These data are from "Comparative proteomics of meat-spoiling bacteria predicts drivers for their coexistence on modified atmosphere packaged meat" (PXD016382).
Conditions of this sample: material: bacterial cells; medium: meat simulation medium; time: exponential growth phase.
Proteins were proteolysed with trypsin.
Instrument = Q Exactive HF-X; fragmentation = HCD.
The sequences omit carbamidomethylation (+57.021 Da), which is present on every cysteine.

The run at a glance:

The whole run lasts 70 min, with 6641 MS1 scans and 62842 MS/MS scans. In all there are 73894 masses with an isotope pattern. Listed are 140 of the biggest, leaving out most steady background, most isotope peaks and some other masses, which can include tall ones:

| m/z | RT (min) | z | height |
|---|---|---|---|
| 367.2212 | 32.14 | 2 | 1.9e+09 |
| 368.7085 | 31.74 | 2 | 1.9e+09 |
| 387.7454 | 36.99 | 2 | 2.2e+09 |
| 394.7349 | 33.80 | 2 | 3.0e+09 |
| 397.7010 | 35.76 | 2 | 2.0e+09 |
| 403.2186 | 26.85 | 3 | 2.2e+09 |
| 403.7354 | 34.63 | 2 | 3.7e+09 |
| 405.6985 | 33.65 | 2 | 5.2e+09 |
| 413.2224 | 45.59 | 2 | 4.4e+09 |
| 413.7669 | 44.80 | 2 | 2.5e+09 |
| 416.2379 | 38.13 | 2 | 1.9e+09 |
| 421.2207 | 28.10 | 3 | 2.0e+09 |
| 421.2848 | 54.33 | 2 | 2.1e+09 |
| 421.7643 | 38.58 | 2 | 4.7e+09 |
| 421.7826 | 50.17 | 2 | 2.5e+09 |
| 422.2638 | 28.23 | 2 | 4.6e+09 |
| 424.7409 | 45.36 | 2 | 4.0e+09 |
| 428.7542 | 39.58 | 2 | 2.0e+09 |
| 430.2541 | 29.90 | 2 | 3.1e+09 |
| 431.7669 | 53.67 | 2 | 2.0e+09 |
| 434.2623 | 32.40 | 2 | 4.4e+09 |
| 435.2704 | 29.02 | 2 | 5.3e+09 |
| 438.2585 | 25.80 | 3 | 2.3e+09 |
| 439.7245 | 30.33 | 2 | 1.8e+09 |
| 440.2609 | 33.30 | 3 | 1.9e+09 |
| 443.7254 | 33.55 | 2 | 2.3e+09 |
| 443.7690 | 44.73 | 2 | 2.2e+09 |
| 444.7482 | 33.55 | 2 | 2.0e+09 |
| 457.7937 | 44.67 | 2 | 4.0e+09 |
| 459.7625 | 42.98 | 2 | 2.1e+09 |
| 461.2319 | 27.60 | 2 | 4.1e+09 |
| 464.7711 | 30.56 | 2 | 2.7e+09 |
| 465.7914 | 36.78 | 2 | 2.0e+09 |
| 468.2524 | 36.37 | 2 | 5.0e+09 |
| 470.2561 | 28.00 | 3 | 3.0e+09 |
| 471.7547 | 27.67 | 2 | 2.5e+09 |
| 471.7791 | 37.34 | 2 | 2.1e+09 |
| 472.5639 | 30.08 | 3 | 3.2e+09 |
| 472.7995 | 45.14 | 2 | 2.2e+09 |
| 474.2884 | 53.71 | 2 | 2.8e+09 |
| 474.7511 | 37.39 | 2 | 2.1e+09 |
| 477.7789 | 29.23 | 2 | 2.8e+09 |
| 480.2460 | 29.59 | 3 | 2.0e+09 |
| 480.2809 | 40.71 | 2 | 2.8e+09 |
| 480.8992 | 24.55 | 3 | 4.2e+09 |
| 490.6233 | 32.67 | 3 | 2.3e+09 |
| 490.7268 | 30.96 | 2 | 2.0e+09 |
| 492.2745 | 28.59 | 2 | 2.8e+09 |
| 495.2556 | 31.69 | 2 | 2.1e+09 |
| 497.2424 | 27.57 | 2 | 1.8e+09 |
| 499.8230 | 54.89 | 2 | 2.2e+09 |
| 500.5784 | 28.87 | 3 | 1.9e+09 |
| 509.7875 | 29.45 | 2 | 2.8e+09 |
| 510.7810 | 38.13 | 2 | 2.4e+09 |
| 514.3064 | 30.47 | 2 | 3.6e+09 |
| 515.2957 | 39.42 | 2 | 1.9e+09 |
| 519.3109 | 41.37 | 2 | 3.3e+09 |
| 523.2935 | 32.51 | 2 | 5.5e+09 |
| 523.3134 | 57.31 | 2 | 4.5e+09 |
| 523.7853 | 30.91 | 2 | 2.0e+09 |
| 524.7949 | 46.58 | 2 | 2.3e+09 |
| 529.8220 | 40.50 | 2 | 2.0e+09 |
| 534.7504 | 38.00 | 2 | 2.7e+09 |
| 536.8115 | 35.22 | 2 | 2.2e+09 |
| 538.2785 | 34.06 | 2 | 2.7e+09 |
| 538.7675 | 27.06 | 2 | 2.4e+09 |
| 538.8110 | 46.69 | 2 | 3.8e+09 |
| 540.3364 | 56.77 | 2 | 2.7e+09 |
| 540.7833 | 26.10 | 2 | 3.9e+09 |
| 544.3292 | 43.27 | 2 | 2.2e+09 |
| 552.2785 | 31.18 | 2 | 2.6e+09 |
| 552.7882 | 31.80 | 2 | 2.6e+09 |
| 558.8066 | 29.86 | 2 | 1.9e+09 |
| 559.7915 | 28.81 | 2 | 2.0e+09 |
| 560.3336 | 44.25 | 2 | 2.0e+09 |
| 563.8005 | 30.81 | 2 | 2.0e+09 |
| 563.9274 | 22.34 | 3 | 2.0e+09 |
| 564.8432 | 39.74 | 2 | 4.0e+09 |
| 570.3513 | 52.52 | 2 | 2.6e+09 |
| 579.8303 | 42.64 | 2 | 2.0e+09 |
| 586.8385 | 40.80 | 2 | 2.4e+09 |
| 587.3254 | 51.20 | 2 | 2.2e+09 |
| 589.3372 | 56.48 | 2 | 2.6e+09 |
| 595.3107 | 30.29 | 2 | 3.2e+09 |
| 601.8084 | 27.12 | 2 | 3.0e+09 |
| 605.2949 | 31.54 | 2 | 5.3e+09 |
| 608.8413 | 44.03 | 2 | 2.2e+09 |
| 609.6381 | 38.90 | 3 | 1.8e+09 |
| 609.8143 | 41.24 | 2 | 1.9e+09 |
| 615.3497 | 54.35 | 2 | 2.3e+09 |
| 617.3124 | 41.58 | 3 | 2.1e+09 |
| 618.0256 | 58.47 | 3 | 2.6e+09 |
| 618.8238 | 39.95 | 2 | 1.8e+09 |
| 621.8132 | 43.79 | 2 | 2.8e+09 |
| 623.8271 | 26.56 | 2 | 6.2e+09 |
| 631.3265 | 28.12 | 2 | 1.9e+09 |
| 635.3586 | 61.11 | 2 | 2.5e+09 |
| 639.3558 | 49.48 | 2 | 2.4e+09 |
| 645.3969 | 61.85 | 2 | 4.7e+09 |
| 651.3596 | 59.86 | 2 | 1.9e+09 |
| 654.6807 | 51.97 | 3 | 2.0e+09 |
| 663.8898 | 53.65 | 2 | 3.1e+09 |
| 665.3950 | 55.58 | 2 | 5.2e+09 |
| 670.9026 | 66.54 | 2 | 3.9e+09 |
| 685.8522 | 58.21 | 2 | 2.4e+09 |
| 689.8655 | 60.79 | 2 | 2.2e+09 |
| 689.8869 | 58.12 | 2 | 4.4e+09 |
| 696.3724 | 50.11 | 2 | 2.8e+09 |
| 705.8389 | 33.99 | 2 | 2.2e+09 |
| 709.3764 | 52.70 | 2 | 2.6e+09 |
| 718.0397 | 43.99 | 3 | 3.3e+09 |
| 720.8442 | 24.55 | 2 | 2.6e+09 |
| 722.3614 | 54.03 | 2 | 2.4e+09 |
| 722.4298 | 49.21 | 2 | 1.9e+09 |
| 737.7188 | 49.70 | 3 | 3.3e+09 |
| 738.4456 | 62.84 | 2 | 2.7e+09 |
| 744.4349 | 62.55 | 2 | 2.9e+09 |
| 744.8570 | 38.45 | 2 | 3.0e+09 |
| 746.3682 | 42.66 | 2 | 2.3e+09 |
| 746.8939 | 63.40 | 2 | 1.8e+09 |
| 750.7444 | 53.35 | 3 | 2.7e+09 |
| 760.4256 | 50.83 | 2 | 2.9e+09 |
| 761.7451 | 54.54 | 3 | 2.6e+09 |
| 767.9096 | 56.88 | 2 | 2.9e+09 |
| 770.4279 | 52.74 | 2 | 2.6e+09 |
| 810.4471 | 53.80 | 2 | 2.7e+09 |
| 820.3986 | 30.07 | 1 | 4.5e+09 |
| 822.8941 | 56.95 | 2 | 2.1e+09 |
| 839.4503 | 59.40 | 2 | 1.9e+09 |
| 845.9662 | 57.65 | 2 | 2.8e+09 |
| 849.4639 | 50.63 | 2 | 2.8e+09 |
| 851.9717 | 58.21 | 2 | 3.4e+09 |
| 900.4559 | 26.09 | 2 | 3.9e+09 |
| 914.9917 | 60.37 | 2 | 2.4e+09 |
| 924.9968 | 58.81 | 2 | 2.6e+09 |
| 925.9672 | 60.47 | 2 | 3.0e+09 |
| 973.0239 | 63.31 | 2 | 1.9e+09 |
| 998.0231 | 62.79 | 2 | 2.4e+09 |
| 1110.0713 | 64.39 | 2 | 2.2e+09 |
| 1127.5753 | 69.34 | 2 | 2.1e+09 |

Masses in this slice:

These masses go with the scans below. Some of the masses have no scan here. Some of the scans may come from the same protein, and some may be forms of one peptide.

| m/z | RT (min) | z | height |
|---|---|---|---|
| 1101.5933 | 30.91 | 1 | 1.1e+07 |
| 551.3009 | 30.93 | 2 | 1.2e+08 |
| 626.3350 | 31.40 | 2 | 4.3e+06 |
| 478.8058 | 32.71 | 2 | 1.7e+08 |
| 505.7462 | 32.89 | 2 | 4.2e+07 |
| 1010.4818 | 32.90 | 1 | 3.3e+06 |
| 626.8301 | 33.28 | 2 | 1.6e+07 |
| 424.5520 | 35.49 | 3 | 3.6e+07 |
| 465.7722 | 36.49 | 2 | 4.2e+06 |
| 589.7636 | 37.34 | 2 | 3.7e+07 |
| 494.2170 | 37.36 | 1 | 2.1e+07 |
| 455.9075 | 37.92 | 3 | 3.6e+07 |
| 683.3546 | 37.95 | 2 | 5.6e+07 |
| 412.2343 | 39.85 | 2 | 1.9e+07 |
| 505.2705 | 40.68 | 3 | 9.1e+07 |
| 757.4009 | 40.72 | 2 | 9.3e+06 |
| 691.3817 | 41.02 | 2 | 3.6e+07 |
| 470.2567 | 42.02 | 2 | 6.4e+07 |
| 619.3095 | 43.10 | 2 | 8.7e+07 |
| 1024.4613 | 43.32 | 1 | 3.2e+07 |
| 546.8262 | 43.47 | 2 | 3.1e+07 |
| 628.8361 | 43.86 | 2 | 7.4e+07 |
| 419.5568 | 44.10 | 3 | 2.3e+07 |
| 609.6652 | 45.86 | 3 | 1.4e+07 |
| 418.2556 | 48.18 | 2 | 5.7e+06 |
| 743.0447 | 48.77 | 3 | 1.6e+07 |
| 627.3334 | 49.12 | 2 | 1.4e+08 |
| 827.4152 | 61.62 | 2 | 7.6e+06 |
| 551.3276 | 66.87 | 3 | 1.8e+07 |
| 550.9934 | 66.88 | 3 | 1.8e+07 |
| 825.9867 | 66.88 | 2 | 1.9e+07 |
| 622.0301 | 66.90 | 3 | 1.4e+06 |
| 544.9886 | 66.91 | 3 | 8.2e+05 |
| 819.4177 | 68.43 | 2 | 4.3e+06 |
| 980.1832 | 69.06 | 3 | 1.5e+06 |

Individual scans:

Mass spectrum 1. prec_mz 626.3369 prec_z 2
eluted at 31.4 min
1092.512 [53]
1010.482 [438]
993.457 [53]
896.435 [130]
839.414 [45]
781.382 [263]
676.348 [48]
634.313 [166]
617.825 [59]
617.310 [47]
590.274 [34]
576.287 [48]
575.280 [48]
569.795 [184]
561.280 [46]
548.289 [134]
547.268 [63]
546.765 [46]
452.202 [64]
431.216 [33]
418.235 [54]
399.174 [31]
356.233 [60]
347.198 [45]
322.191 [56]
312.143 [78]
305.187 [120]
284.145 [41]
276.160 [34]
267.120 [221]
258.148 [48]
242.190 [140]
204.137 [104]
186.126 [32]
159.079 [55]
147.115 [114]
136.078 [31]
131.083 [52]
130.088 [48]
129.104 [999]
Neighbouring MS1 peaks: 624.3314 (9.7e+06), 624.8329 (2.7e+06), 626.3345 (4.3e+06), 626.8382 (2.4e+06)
Call: LKNGYQGWTGK
ID confidence: high
Fragment annotation:
y1-H2O: 129.10
y1-NH3: 130.09
int. TG-CO: 131.08
imm Y: 136.08
y1: 147.12
int. TG: 159.08
y2-H2O: 186.13
y2: 204.14
b2: 242.19
y3: 305.19
b3: 356.23
y5: 548.29
y10-NH3++: 561.28
y10++: 569.80
precursor-NH3++: 617.83
y6: 676.35
y7: 839.41
y8: 896.44
y9-NH3: 993.46
y9: 1010.48

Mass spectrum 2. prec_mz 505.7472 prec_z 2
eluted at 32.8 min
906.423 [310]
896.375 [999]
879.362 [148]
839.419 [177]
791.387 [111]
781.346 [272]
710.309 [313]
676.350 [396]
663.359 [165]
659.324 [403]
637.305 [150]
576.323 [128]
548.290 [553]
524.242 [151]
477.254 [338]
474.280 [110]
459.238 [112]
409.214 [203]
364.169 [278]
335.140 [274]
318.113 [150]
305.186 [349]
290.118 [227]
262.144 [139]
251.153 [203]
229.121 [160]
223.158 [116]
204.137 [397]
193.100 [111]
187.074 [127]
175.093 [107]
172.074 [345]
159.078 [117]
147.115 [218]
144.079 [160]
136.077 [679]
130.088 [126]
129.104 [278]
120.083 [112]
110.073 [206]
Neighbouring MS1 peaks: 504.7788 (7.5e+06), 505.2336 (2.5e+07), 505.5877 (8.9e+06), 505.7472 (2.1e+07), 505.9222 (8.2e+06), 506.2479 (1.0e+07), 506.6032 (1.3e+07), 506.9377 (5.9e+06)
Relative to scan 1, this peptide measures about 241.18 Da lighter. Shared peaks include that scan's y1, y2, y3, y5, y6 and y7.
Call: NGYQGWTGK
ID confidence: high
Fragment annotation:
y1-H2O: 129.10
y1-NH3: 130.09
imm Y: 136.08
a2: 144.08
y1: 147.12
int. TG: 159.08
b2: 172.07
y2: 204.14
y3: 305.19
b3-NH3: 318.11
b3: 335.14
y5: 548.29
y6-NH3: 659.32
y6: 676.35
y7: 839.42
Likely interfering peptide: INAGEDFDK (2+, m/z 504.74): y2 262.14, y3 409.21, y4 524.24, y6 710.31, y7 781.35

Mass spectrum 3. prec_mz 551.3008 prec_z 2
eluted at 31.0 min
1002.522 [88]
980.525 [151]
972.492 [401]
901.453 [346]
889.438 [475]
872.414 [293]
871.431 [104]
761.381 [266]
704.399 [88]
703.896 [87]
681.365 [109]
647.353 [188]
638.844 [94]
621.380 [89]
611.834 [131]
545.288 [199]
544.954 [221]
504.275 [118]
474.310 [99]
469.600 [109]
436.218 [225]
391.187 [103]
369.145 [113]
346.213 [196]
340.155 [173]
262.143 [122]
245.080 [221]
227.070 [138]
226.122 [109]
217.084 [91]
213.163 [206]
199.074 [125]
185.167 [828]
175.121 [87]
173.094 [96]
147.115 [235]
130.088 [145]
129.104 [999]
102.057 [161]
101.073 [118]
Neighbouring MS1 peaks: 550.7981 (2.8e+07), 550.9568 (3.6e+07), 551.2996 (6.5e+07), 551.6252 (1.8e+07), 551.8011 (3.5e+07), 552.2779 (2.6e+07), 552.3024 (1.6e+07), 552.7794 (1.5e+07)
Call: VIQEQIEDK
ID confidence: fairly high
Fragment annotation:
imm Q: 101.07
imm E: 102.06
y1-H2O: 129.10
y1-NH3: 130.09
y1: 147.12
a2: 185.17
b2: 213.16
y2: 262.14
y3: 391.19
y7-H2O++: 436.22
y4: 504.28
y6: 761.38
y7-H2O: 871.43
y7-NH3: 872.41
y7: 889.44
y8: 1002.52

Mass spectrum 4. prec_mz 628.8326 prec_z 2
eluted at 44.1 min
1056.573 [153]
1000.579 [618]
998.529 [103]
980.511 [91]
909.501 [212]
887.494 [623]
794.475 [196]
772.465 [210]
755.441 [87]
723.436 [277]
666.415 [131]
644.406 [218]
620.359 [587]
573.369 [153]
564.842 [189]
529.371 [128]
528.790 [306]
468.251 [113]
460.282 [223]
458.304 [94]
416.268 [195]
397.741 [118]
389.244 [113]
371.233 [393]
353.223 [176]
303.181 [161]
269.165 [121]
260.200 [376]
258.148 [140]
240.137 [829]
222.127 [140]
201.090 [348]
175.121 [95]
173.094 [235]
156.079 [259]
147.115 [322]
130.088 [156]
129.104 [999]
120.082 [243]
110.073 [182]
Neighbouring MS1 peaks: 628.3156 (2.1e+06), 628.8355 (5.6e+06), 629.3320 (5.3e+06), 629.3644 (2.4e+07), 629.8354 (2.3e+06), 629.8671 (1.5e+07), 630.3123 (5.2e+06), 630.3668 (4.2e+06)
Call: AEFDAGHILGAR
ID confidence: high
Fragment annotation:
imm H: 110.07
imm F: 120.08
a2: 173.09
y1: 175.12
b2: 201.09
y3: 303.18
y8++: 397.74
y4: 416.27
y10++: 528.79
y6: 666.42
y7: 723.44
y8: 794.48
y9: 909.50
y10: 1056.57

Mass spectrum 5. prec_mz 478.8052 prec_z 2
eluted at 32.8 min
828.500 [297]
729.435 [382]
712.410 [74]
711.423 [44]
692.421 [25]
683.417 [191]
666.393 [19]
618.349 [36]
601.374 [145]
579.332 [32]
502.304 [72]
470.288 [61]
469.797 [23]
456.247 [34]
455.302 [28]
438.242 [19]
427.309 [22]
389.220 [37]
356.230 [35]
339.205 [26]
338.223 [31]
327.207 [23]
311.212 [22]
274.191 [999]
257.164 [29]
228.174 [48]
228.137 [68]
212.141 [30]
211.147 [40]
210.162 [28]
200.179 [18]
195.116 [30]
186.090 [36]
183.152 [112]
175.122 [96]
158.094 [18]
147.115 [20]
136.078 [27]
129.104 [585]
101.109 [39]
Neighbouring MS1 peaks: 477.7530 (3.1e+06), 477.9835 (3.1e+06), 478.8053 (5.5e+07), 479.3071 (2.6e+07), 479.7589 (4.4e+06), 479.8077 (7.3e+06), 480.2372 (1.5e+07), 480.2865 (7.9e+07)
Call: KVQVIDVR
ID confidence: high
Fragment annotation:
a1: 101.11
y1-NH3: 158.09
y1: 175.12
a2: 200.18
b2-H2O: 210.16
b2-NH3: 211.15
int. VQ: 228.14
b2: 228.17
y2-NH3: 257.16
y2: 274.19
int. VQV: 327.21
b3-H2O: 338.22
b3-NH3: 339.21
b3: 356.23
y3: 389.22
a4: 427.31
b4: 455.30
precursor-H2O++: 469.80
precursor-NH3++: 470.29
y4: 502.30
y5: 601.37
b6-NH3: 666.39
b6: 683.42
y6-H2O: 711.42
y6-NH3: 712.41
y6: 729.44
y7: 828.50

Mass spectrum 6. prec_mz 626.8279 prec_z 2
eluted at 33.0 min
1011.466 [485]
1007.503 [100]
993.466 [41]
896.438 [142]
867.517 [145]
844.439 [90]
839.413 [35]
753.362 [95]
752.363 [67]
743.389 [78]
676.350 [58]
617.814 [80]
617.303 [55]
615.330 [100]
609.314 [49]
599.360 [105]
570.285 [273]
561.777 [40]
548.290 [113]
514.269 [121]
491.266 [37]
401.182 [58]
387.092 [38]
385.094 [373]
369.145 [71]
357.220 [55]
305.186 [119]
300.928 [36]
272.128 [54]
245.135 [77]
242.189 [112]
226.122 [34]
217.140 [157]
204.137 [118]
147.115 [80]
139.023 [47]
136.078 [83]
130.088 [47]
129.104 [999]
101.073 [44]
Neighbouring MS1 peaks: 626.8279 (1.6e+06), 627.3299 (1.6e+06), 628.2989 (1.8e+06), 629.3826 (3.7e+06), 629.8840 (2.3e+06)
Compared with scan 1, this peptide measures about 0.98 Da heavier. Recurring here: scan 1's b2, y1, y2, y3, y5, y6, y7 and y8. Moved by the same mass, divided by the ion's charge: scan 1's b3 to 357.22, y9 to 1011.47, y10++ to 570.29.
Call: LKN[Deamidated]GYQGWTGK
ID confidence: high
Fragment annotation:
imm Q: 101.07
y1-H2O: 129.10
y1-NH3: 130.09
imm Y: 136.08
y1: 147.12
y2: 204.14
b2: 242.19
y3: 305.19
b3: 357.22
y4: 491.27
y5: 548.29
y10-NH3++: 561.78
y10++: 570.29
y6: 676.35
y7: 839.41
y8: 896.44
y9: 1011.47

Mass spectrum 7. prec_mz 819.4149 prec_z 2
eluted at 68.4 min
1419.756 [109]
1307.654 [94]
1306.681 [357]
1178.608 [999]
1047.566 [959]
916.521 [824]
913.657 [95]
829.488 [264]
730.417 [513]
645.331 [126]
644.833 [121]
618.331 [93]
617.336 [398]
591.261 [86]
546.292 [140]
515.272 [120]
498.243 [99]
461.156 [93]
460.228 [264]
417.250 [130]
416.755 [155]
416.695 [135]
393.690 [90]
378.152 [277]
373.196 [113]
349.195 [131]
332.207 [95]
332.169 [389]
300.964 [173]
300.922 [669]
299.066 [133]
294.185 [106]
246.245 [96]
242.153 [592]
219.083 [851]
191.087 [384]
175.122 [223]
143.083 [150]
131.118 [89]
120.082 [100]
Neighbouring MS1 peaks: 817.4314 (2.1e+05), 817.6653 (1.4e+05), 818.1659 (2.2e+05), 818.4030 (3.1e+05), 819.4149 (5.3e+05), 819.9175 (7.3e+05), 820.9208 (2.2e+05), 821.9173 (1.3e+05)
Call: AM[Oxidation]LQMMSVIAELER
ID confidence: high
Fragment annotation:
y1: 175.12
a2: 191.09
b2: 219.08
int. LQ: 242.15
b3: 332.17
int. LQM: 373.20
y3: 417.25
b4: 460.23
y9-H2O++: 515.27
y4: 546.29
b5: 591.26
y5: 617.34
y11-H2O++: 644.83
y11-NH3++: 645.33
y6: 730.42
y7: 829.49
y8: 916.52
y9: 1047.57
y10: 1178.61
y11: 1306.68
y12: 1419.76

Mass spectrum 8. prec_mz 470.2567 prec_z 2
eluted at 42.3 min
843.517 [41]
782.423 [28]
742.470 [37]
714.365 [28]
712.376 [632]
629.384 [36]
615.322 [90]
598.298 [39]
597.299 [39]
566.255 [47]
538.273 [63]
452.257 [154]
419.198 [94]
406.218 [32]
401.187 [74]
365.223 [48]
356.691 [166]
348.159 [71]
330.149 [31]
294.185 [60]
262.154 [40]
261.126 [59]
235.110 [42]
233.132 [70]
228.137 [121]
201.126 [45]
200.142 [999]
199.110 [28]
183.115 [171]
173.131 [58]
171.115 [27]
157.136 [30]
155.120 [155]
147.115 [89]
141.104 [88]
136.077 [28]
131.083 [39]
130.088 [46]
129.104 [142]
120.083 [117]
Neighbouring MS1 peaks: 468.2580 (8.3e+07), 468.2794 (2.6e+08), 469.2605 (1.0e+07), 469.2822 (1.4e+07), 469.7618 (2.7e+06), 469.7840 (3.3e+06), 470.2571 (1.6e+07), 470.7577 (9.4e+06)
Call: NIPYSAFK
ID confidence: high
Fragment annotation:
imm F: 120.08
y1-H2O: 129.10
y1-NH3: 130.09
imm Y: 136.08
y1: 147.12
a2: 200.14
b2: 228.14
int. PY-CO: 233.13
int. PY: 261.13
y2: 294.19
int. PYS-H2O: 330.15
int. PYS: 348.16
y6++: 356.69
y3: 365.22
int. PYSA: 419.20
y4: 452.26
y5-NH3: 598.30
y5: 615.32
y6: 712.38

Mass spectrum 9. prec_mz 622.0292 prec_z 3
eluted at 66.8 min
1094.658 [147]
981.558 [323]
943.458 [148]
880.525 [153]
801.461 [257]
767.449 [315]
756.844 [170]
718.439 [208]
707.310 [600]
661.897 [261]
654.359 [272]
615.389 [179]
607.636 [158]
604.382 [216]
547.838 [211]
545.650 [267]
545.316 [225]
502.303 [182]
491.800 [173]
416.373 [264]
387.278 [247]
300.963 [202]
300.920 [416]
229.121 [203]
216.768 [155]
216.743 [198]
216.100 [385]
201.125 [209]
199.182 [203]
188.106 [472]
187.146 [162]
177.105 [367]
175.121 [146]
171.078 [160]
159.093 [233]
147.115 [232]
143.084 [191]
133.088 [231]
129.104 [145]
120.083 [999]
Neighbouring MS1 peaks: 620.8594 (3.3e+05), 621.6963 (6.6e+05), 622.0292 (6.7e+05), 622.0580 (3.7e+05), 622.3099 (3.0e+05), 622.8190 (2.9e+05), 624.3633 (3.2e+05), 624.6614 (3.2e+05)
Call: GRNTLDILTLLQHLEK
ID confidence: fairly high
Fragment annotation:
y1-H2O: 129.10
y1: 147.12
y9++: 547.84
y10++: 604.38
y5: 654.36
y11++: 661.90
y12++: 718.44
y6: 767.45
y7: 880.53
y9: 1094.66

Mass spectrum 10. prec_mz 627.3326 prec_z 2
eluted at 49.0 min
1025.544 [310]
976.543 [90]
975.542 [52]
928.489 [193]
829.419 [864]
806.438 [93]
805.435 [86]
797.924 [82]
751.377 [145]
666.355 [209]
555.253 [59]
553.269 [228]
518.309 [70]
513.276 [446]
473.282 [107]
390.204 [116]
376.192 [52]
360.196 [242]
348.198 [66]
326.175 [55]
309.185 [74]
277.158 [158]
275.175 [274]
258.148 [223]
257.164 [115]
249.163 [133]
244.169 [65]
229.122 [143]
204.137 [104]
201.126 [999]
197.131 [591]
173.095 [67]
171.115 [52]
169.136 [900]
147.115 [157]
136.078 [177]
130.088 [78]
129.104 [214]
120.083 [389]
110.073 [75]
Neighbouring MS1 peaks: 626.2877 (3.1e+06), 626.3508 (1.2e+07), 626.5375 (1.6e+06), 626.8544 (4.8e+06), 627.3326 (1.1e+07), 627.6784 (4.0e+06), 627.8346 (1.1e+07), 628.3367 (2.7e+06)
Call: DIPVYLYDQK
ID confidence: high
Fragment annotation:
y1-H2O: 129.10
y1-NH3: 130.09
imm Y: 136.08
y1: 147.12
int. PV-CO: 169.14
int. PV: 197.13
a2: 201.13
b2: 229.12
int. YL-CO: 249.16
y2-H2O: 257.16
y2-NH3: 258.15
y2: 275.18
int. YL: 277.16
b3: 326.18
int. PVY: 360.20
y3: 390.20
int. IPVY: 473.28
y8++: 513.28
y4: 553.27
int. YLYD: 555.25
y5: 666.36
int. PVYLYD: 751.38
y6: 829.42
y7: 928.49
y8: 1025.54

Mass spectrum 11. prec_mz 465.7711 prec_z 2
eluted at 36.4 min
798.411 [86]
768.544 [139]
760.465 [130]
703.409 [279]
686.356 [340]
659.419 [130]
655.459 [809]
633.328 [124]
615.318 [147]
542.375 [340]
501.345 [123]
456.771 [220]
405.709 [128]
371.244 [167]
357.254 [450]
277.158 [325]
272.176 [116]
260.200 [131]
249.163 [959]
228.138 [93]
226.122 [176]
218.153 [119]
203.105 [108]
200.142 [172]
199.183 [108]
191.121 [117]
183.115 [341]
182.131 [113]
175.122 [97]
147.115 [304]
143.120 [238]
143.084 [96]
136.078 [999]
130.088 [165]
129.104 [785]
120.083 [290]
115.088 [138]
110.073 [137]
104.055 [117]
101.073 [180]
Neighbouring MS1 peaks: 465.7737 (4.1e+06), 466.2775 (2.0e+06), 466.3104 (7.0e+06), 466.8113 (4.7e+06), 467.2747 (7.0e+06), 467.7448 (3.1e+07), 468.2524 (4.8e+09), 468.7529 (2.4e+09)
Call: KADEVQIK
ID confidence: low
Fragment annotation:
y1-NH3: 130.09
y1: 147.12
b2-H2O: 182.13
b2-NH3: 183.12
b2: 200.14
y2: 260.20

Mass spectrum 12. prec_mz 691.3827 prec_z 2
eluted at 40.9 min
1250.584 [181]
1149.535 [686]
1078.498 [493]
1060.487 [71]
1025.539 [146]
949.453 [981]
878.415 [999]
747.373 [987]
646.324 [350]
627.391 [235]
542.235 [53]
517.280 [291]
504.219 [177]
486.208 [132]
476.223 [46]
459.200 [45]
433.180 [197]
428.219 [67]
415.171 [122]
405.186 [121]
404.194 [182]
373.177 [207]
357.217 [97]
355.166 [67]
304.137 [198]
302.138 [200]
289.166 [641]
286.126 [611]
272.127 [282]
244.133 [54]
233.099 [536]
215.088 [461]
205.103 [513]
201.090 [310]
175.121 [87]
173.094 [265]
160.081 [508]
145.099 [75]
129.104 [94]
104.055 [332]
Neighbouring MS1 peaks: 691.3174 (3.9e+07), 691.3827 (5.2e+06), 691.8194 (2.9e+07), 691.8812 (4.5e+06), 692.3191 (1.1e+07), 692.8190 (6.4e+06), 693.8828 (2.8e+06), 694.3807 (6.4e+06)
Call: KDIPVYLYDQK
ID confidence: low
Fragment annotation:
b2: 244.13
b3: 357.22
y3-NH3: 373.18
y8: 1025.54

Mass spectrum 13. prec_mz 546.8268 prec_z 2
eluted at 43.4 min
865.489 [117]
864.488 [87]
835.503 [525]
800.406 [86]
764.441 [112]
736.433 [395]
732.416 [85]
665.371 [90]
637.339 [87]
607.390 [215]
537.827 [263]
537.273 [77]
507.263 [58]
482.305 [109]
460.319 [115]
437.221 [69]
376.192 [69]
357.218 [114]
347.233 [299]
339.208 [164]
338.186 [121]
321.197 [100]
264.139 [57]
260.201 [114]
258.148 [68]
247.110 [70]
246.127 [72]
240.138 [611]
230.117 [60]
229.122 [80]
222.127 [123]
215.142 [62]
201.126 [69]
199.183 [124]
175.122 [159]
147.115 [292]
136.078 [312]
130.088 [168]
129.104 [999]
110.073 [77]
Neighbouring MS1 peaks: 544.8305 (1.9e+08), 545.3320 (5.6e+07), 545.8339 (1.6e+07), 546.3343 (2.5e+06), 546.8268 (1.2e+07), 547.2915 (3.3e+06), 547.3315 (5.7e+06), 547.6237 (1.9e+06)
Call: EKVEFISLK
ID confidence: high
Fragment annotation:
y1-H2O: 129.10
y1-NH3: 130.09
y1: 147.12
int. IS: 201.13
int. VE: 229.12
b2-H2O: 240.14
b2: 258.15
y2: 260.20
b3-H2O: 339.21
y3: 347.23
b3: 357.22
int. VEF: 376.19
y4: 460.32
y8++: 482.31
y5: 607.39
y6: 736.43
y7: 835.50

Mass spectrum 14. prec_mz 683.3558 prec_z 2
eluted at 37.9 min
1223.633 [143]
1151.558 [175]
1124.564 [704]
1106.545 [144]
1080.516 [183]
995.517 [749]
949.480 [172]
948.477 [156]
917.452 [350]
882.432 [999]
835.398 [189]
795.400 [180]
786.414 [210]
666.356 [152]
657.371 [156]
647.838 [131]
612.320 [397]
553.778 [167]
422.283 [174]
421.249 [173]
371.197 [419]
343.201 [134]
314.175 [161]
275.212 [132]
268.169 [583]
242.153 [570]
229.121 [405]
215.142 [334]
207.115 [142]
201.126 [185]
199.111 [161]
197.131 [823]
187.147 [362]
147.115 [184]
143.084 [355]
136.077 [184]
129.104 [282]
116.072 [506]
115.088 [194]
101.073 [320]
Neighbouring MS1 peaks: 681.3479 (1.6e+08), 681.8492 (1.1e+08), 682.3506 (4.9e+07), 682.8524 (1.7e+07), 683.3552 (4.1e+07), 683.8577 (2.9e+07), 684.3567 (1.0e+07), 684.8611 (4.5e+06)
Call: AAVELSEEDFKK
ID confidence: high
Fragment annotation:
a2: 115.09
y1-H2O: 129.10
b2: 143.08
y1: 147.12
int. LS: 201.13
int. VE: 229.12
b3: 242.15
y2: 275.21
a4: 343.20
b4: 371.20
y3: 422.28
y9-H2O++: 553.78
y10++: 612.32
y11++: 647.84
y5: 666.36
y6: 795.40
y7: 882.43
y8: 995.52
y9-H2O: 1106.55
y9: 1124.56
y10: 1223.63

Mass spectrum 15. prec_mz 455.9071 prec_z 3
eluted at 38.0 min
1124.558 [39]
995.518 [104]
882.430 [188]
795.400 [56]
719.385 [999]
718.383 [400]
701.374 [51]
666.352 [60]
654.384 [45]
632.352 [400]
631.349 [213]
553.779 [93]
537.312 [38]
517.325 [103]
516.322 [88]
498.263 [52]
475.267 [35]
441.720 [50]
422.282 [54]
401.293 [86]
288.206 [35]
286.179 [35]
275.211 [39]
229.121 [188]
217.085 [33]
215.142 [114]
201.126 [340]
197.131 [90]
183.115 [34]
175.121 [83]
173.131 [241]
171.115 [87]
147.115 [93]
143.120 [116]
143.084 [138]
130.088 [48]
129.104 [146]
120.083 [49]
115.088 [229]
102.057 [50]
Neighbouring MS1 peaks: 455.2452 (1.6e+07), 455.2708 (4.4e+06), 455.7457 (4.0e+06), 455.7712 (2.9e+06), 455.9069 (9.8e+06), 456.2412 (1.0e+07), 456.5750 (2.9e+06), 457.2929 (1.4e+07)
The same neutral mass as scan 14, at another charge and at about the same time. The peaks in common include scan 14's y1, y2, y3, y5, y6, y7, y8 and y9.
Call: AAVELSEEDFKK
ID confidence: high
Fragment annotation:
imm E: 102.06
a2: 115.09
imm F: 120.08
y1-H2O: 129.10
y1-NH3: 130.09
b2: 143.08
y1: 147.12
y2: 275.21
y3: 422.28
y7++: 441.72
y8++: 498.26
y4: 537.31
y9-H2O++: 553.78
y5: 666.35
y6: 795.40
y7: 882.43
y8: 995.52
y9: 1124.56

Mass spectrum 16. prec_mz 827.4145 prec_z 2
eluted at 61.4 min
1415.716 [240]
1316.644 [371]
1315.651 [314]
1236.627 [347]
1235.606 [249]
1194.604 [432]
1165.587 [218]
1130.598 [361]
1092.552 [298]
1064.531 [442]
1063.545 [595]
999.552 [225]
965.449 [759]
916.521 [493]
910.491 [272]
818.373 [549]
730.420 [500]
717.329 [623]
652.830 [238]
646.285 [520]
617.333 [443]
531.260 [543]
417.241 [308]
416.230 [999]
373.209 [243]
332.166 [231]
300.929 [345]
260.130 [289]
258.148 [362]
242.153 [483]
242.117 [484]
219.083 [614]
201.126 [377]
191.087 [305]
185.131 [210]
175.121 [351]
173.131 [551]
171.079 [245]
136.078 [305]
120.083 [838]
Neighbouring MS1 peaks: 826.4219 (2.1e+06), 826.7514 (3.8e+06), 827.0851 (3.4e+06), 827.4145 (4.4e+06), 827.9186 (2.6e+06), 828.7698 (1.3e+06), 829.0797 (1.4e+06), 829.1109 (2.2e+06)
Relative to scan 7, this peptide measures about 16.00 Da heavier. The peaks in common include scan 7's b2, b3, y1, y5, y6 and y8. Shifted by that mass: scan 7's y10 to 1194.60.
Call: AM[Oxidation]LQMM[Oxidation]SVIAELER
ID confidence: fairly high
Not ruled out: AM[Oxidation]LQM[Oxidation]MSVIAELER [very low]
Too few site-determining ions to place the modification firmly.
Fragment annotation, taking the likeliest candidate:
y1: 175.12
a2: 191.09
b2: 219.08
b3: 332.17
y5: 617.33
y11-H2O++: 652.83
y6: 730.42
y8: 916.52
y10-CH4SO: 1130.60
y10: 1194.60
b13-CH4SO: 1415.72

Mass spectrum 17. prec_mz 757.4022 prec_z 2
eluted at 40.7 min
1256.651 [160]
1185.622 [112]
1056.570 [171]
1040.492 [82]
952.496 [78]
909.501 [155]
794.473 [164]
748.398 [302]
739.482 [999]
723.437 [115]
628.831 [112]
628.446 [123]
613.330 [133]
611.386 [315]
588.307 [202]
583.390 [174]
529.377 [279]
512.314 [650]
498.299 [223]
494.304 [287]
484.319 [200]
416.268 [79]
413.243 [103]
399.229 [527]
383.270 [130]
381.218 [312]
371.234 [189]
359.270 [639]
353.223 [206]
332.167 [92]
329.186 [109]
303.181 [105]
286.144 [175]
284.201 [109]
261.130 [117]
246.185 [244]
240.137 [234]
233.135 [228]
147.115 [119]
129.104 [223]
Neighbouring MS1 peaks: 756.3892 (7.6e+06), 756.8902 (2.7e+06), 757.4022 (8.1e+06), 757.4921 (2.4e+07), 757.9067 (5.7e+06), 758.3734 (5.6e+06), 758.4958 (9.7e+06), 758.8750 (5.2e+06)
Against scan 4, this peptide measures about 257.14 Da heavier. The peaks in common include scan 4's y3, y4, y7, y8, y9 and y10.
Call: EKAEFDAGHILGAR
ID confidence: high
Fragment annotation:
b2-H2O: 240.14
int. ILG: 284.20
y3: 303.18
b3: 329.19
y4: 416.27
y12++: 628.83
y7: 723.44
precursor-H2O++: 748.40
y8: 794.47
y9: 909.50
y10: 1056.57
y11: 1185.62
y12: 1256.65

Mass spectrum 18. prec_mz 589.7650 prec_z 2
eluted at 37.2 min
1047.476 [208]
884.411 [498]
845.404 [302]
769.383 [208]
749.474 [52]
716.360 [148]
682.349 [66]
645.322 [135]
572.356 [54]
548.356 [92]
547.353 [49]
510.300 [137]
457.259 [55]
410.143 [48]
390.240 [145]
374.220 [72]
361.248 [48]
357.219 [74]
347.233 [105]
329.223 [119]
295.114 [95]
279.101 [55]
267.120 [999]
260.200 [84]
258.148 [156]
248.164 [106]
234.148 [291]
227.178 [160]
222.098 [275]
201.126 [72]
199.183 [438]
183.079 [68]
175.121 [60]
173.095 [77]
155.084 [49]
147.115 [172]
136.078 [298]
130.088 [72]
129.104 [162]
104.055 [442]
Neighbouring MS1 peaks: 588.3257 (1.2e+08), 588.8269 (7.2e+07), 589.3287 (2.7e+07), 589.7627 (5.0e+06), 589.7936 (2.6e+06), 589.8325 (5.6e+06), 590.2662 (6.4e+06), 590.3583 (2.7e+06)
Call: MYDSGDYSIK
ID confidence: high
Fragment annotation:
imm M: 104.06
y1-H2O: 129.10
y1-NH3: 130.09
imm Y: 136.08
y1: 147.12
int. SI: 201.13
y2: 260.20
a2: 267.12
int. YD: 279.10
b2: 295.11
y3-H2O: 329.22
y3: 347.23
b3: 410.14
y4: 510.30
y6: 682.35
y7: 769.38
y8: 884.41
y9: 1047.48

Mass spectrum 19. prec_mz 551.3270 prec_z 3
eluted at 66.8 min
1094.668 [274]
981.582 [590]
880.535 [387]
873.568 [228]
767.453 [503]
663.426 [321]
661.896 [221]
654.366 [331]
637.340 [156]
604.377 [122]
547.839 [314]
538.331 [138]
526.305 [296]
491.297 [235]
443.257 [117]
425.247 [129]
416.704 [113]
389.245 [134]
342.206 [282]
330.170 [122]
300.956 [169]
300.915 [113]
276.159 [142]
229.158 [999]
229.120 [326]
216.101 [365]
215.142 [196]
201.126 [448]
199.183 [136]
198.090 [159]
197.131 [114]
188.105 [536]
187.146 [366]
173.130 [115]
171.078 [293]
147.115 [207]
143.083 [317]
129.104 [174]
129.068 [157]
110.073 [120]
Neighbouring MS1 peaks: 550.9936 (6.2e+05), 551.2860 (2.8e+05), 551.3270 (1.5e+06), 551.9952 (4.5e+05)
Call: NTLDILTLLQHLEK via the M+1 peak
ID confidence: high
Fragment annotation:
imm H: 110.07
y1-H2O: 129.10
y1: 147.12
int. TL-CO: 187.15
a2: 188.11
int. TL-H2O: 197.13
b2-H2O: 198.09
int. LD-CO: 201.13
int. TL: 215.14
b2: 216.10
int. LD: 229.12
y2: 276.16
int. TLD: 330.17
int. LDI: 342.21
y3: 389.25
int. TLDI: 443.26
y8++: 491.30
y4: 526.31
y9++: 547.84
y10++: 604.38
y5-NH3: 637.34
y5: 654.37
y11++: 661.90
y6: 767.45
y7: 880.54
y8: 981.58
y9: 1094.67

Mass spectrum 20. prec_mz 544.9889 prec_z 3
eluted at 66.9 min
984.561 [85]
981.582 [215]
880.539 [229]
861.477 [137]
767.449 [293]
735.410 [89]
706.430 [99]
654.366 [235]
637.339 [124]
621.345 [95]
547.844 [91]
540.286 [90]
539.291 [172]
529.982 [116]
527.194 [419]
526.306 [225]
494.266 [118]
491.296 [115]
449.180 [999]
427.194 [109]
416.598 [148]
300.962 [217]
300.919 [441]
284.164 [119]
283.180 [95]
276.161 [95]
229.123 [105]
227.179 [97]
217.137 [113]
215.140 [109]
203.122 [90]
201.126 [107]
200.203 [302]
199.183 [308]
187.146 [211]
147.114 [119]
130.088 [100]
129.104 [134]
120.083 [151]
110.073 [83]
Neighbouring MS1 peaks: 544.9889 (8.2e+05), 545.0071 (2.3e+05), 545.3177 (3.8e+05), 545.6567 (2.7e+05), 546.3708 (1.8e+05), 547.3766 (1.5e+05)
Call: NTLD[Dehydrated]ILTLLQHLEK
ID confidence: low
Not ruled out: NT[Dehydrated]LDILTLLQHLEK [low]
Too few site-determining ions to place the modification firmly.
Fragment annotation, taking the likeliest candidate:
imm H: 110.07
y1-H2O: 129.10
y1-NH3: 130.09
y1: 147.11
y2: 276.16
y8++: 491.30
y4: 526.31
b5: 539.29
y9++: 547.84
y5-NH3: 637.34
y5: 654.37
b7-H2O: 735.41
y6: 767.45
y7: 880.54
y8: 981.58

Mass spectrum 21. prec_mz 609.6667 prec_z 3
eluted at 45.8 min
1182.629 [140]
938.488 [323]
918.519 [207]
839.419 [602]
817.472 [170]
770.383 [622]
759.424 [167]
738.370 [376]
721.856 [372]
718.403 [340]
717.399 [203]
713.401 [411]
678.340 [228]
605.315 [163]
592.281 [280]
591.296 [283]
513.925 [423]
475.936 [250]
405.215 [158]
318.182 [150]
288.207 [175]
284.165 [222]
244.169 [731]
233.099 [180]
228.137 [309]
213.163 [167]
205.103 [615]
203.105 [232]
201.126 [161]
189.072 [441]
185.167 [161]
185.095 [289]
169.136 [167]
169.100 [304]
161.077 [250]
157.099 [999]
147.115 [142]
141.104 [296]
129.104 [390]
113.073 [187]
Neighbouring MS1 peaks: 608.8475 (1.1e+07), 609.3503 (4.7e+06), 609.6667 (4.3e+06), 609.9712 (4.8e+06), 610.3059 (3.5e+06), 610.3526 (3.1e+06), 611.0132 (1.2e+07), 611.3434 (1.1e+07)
Call: unknown

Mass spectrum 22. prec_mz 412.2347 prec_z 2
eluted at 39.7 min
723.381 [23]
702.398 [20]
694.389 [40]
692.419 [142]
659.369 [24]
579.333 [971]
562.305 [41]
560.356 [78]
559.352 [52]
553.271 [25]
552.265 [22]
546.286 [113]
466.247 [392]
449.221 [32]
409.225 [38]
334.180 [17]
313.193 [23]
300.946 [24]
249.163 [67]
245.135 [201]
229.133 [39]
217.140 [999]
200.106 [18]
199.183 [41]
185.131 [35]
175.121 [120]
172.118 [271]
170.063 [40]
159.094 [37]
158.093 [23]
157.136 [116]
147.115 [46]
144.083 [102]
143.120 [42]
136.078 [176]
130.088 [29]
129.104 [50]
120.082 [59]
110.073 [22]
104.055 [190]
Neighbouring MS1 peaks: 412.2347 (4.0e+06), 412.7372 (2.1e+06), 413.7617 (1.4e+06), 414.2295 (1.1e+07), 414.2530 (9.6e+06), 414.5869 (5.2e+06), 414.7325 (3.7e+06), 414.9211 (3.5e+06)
Call: MIIGYAR
ID confidence: high
Fragment annotation:
imm M: 104.06
imm Y: 136.08
y1-NH3: 158.09
y1: 175.12
a2: 217.14
y2-NH3: 229.13
b2: 245.14
int. IGY: 334.18
y3: 409.23
y4-NH3: 449.22
y4: 466.25
y5-NH3: 562.31
y5: 579.33
y6: 692.42

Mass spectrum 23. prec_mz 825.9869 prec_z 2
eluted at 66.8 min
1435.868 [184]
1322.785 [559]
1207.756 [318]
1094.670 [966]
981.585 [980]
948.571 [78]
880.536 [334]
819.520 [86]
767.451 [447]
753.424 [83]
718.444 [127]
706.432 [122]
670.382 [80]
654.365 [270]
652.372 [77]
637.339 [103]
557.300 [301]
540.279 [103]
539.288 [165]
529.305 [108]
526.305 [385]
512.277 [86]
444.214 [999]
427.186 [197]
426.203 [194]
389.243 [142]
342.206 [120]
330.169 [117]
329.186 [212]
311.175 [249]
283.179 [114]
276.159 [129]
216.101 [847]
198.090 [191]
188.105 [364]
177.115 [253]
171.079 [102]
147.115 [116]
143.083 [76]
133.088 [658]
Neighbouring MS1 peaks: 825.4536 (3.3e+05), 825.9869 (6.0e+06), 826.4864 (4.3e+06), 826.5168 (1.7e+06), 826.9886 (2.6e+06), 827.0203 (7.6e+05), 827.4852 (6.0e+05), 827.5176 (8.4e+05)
Compared with scan 9, this peptide measures about 213.11 Da lighter. Shared peaks include that scan's y1, y5, y6, y7, y9 and y12++.
Call: NTLDILTLLQHLEK
ID confidence: high
Fragment annotation:
y1: 147.12
a2: 188.11
b2-H2O: 198.09
b2: 216.10
y2: 276.16
b3-H2O: 311.18
b3: 329.19
int. TLD: 330.17
int. LDI: 342.21
y3: 389.24
b4-H2O: 426.20
b4-NH3: 427.19
b4: 444.21
y4: 526.31
a5: 529.31
b5-H2O: 539.29
b5-NH3: 540.28
b5: 557.30
y5-NH3: 637.34
b6-H2O: 652.37
y5: 654.37
b6: 670.38
y12++: 718.44
b7-H2O: 753.42
y6: 767.45
y7: 880.54
y8: 981.59
y9: 1094.67
y10: 1207.76
y11: 1322.79
y12: 1435.87

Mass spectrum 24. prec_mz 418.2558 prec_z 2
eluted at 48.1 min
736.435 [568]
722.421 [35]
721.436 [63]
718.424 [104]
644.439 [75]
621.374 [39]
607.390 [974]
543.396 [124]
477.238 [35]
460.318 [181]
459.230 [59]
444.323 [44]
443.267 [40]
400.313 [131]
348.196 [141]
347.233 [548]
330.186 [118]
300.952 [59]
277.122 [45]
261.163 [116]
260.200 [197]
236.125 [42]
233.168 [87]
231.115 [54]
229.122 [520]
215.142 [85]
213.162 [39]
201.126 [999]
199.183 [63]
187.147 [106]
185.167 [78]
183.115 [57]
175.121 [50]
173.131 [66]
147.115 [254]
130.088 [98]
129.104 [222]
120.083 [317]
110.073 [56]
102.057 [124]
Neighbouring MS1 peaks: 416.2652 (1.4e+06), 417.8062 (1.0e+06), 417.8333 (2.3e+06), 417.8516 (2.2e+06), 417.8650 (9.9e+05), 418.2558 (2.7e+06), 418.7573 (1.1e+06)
Relative to scan 13, the neutral mass is about 257.14 Da lighter. Recurring here: that scan's y1, y2, y3, y4, y5 and y6.
Call: VEFISLK
ID confidence: high
Fragment annotation:
imm E: 102.06
imm F: 120.08
y1-H2O: 129.10
y1-NH3: 130.09
y1: 147.12
a2: 201.13
b2: 229.12
int. FI-CO: 233.17
y2: 260.20
int. FI: 261.16
int. EF: 277.12
y3: 347.23
a3: 348.20
y4: 460.32
int. EFIS: 477.24
y5: 607.39
y6-H2O: 718.42
y6: 736.44

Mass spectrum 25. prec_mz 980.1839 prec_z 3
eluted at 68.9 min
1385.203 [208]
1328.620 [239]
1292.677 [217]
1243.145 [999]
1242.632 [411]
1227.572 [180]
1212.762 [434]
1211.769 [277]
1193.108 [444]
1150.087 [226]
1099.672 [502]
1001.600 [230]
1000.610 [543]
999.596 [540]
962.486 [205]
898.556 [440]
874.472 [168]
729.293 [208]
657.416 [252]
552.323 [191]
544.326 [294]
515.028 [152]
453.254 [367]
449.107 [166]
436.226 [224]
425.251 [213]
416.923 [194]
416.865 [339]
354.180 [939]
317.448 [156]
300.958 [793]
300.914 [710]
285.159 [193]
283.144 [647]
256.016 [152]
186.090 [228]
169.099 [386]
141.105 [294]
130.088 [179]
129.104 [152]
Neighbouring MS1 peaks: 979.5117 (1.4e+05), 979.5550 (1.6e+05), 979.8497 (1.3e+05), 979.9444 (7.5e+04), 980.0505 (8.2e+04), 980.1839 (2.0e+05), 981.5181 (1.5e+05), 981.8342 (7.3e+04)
Call: none found

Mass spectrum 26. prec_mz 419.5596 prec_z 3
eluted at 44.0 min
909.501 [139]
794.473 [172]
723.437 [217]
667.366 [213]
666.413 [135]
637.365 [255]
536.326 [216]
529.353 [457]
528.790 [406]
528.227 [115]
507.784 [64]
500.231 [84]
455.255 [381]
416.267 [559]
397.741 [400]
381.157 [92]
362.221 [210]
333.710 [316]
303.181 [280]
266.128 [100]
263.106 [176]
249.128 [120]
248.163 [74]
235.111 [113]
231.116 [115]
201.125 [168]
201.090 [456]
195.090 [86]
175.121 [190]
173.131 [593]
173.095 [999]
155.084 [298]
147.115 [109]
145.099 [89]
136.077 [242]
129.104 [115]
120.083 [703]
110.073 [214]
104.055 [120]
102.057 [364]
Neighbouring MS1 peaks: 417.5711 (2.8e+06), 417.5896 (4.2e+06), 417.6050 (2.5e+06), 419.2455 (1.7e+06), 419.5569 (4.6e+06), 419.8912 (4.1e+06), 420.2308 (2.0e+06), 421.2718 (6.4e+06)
Same neutral mass as scan 4, at another charge and at about the same time. Shared peaks include that scan's y3, y4, y6, y7, y8, y8++, y9 and y10++.
Call: AEFDAGHILGAR
ID confidence: fairly high
Fragment annotation:
imm E: 102.06
imm H: 110.07
imm F: 120.08
a2: 173.10
y1: 175.12
int. GH: 195.09
b2: 201.09
int. FD-CO: 235.11
int. FD: 263.11
int. AGH: 266.13
y3: 303.18
y6++: 333.71
y7++: 362.22
int. DAGH: 381.16
y8++: 397.74
y4: 416.27
y9++: 455.26
y10++: 528.79
y5: 529.35
y6: 666.41
y7: 723.44
y8: 794.47
y9: 909.50

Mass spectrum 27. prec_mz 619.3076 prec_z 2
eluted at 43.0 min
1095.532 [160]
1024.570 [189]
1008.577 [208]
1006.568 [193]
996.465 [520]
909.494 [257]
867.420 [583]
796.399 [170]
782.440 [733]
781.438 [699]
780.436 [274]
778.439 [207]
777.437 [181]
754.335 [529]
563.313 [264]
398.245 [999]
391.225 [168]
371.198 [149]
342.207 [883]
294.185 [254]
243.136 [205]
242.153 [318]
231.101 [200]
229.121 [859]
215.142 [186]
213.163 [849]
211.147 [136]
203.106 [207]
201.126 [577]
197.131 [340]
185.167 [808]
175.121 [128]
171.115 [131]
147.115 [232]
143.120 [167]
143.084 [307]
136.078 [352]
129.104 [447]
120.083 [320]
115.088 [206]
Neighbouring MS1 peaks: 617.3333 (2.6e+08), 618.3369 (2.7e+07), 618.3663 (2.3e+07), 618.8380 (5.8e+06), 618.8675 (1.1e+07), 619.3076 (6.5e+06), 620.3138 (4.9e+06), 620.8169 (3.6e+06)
Against scan 14, this peptide measures about 128.10 Da lighter. Shared peaks include scan 14's b2, b3, b4 and y1. Moved by the same mass: scan 14's y3 to 294.19 (y2 here), y7 to 754.34 (y6 here), y8 to 867.42 (y7 here), y9 to 996.47 (y8 here), y10 to 1095.53 (y9 here).
Call: AAVELSEEDFK
ID confidence: high
Fragment annotation:
a2: 115.09
imm F: 120.08
y1-H2O: 129.10
b2: 143.08
y1: 147.12
b3: 242.15
y2: 294.19
int. VEL: 342.21
b4: 371.20
y6: 754.34
y7: 867.42
y8: 996.47
y9: 1095.53

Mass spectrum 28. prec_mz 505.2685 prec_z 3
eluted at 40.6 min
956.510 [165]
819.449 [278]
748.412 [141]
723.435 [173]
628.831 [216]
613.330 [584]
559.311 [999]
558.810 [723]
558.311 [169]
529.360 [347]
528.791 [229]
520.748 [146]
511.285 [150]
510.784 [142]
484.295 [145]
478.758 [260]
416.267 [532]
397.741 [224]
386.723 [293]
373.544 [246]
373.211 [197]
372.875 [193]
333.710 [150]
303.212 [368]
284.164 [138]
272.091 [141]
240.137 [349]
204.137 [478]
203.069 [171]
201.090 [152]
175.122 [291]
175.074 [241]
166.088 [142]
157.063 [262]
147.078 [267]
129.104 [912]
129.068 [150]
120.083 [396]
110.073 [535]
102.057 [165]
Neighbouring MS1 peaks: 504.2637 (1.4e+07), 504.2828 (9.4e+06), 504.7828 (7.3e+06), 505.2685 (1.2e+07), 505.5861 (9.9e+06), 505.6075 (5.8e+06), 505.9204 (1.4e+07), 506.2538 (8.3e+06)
Same neutral mass as scan 17, at another charge and at about the same time. The peaks in common include scan 17's y4, y7 and y12++.
Call: EKAEFDAGHILGAR
ID confidence: high
Fragment annotation:
a1: 102.06
imm H: 110.07
imm F: 120.08
y1: 175.12
b2-H2O: 240.14
y6++: 333.71
y8++: 397.74
y4: 416.27
y10++: 528.79
y12++: 628.83
y7: 723.44

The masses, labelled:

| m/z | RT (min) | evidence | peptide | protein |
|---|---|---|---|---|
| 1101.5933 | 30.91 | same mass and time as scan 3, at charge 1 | VIQEQIEDK | - |
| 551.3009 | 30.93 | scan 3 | VIQEQIEDK | - |
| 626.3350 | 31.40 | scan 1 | LKNGYQGWTGK | Rhodanese-like domain-containing protein (A0AAW9JP61) |
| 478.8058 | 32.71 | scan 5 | KVQVIDVR | Rhodanese-like domain-containing protein (A0AAW9JP61) |
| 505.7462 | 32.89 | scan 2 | NGYQGWTGK | Rhodanese-like domain-containing protein (A0AAW9JP61) |
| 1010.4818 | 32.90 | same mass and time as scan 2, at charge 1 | NGYQGWTGK | Rhodanese-like domain-containing protein (A0AAW9JP61) |
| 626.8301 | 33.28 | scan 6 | LKN[Deamidated]GYQGWTGK | Rhodanese-like domain-containing protein (A0AAW9JP61) |
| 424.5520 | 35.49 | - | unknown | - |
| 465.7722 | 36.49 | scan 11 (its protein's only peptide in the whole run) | KADEVQIK (uncertain) | Cna B-type domain-containing protein (A0AAW9JWC4), if the peptide is right (rests on one peptide) |
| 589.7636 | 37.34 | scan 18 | MYDSGDYSIK | Uncharacterized protein (A0A1Z5AWZ3) |
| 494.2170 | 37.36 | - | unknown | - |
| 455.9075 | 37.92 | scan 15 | AAVELSEEDFKK | Rhodanese-like domain-containing protein (A0AAW9JP61) |
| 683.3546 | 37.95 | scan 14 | AAVELSEEDFKK | Rhodanese-like domain-containing protein (A0AAW9JP61) |
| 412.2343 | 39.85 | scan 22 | MIIGYAR | Uncharacterized protein (A0A1Z5AWZ3) |
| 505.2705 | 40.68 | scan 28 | EKAEFDAGHILGAR | Rhodanese-like domain-containing protein (A0AAW9JP61) |
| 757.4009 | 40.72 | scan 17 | EKAEFDAGHILGAR | Rhodanese-like domain-containing protein (A0AAW9JP61) |
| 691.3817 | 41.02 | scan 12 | KDIPVYLYDQK (uncertain) | Rhodanese-like domain-containing protein (A0AAW9JP61), if the peptide is right |
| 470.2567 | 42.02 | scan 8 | NIPYSAFK | Rhodanese-like domain-containing protein (A0AAW9JP61) |
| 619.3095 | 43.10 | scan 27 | AAVELSEEDFK | Rhodanese-like domain-containing protein (A0AAW9JP61) |
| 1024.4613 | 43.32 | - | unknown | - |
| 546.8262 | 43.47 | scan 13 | EKVEFISLK | Uncharacterized protein (A0A1Z5AWZ3) |
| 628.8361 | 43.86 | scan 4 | AEFDAGHILGAR | Rhodanese-like domain-containing protein (A0AAW9JP61) |
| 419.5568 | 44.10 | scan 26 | AEFDAGHILGAR | Rhodanese-like domain-containing protein (A0AAW9JP61) |
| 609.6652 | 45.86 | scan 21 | unknown | - |
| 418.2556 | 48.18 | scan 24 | VEFISLK | Uncharacterized protein (A0A1Z5AWZ3) |
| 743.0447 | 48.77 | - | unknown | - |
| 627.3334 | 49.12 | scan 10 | DIPVYLYDQK | Rhodanese-like domain-containing protein (A0AAW9JP61) |
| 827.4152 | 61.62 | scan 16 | AM[Oxidation]LQMM[Oxidation]SVIAELER (site uncertain) | Uncharacterized protein (A0A1Z5AWZ3) |
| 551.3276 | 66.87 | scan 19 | NTLDILTLLQHLEK via the M+1 peak | Uncharacterized protein (A0A1Z5AWZ3) |
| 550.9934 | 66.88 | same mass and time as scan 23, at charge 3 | NTLDILTLLQHLEK | Uncharacterized protein (A0A1Z5AWZ3) |
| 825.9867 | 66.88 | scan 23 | NTLDILTLLQHLEK | Uncharacterized protein (A0A1Z5AWZ3) |
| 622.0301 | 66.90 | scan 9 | GRNTLDILTLLQHLEK | Uncharacterized protein (A0A1Z5AWZ3) |
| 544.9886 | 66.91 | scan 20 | NTLD[Dehydrated]ILTLLQHLEK (site uncertain) | Uncharacterized protein (A0A1Z5AWZ3) |
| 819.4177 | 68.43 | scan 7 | AM[Oxidation]LQMMSVIAELER | Uncharacterized protein (A0A1Z5AWZ3) |
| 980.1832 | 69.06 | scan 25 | unknown | - |

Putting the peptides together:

- Scans 1, 2, 4, 5, 6, 8, 10, 14, 15, 17, 26, 27 and 28: 9 peptides of Rhodanese-like domain-containing protein (RAK27_06245, A0AAW9JP61). These scans cover residues 34-45, 49-78, 87-96 and 118-128 of its 133 residues. Scan 12 may belong here too.
- Scans 7, 9, 13, 16, 18, 19, 20, 22, 23 and 24: 7 peptides of Uncharacterized protein (BN424_mp0050, A0A1Z5AWZ3). These scans cover residues 1-7, 67-91, 103-116 and 153-162 of its 194 residues.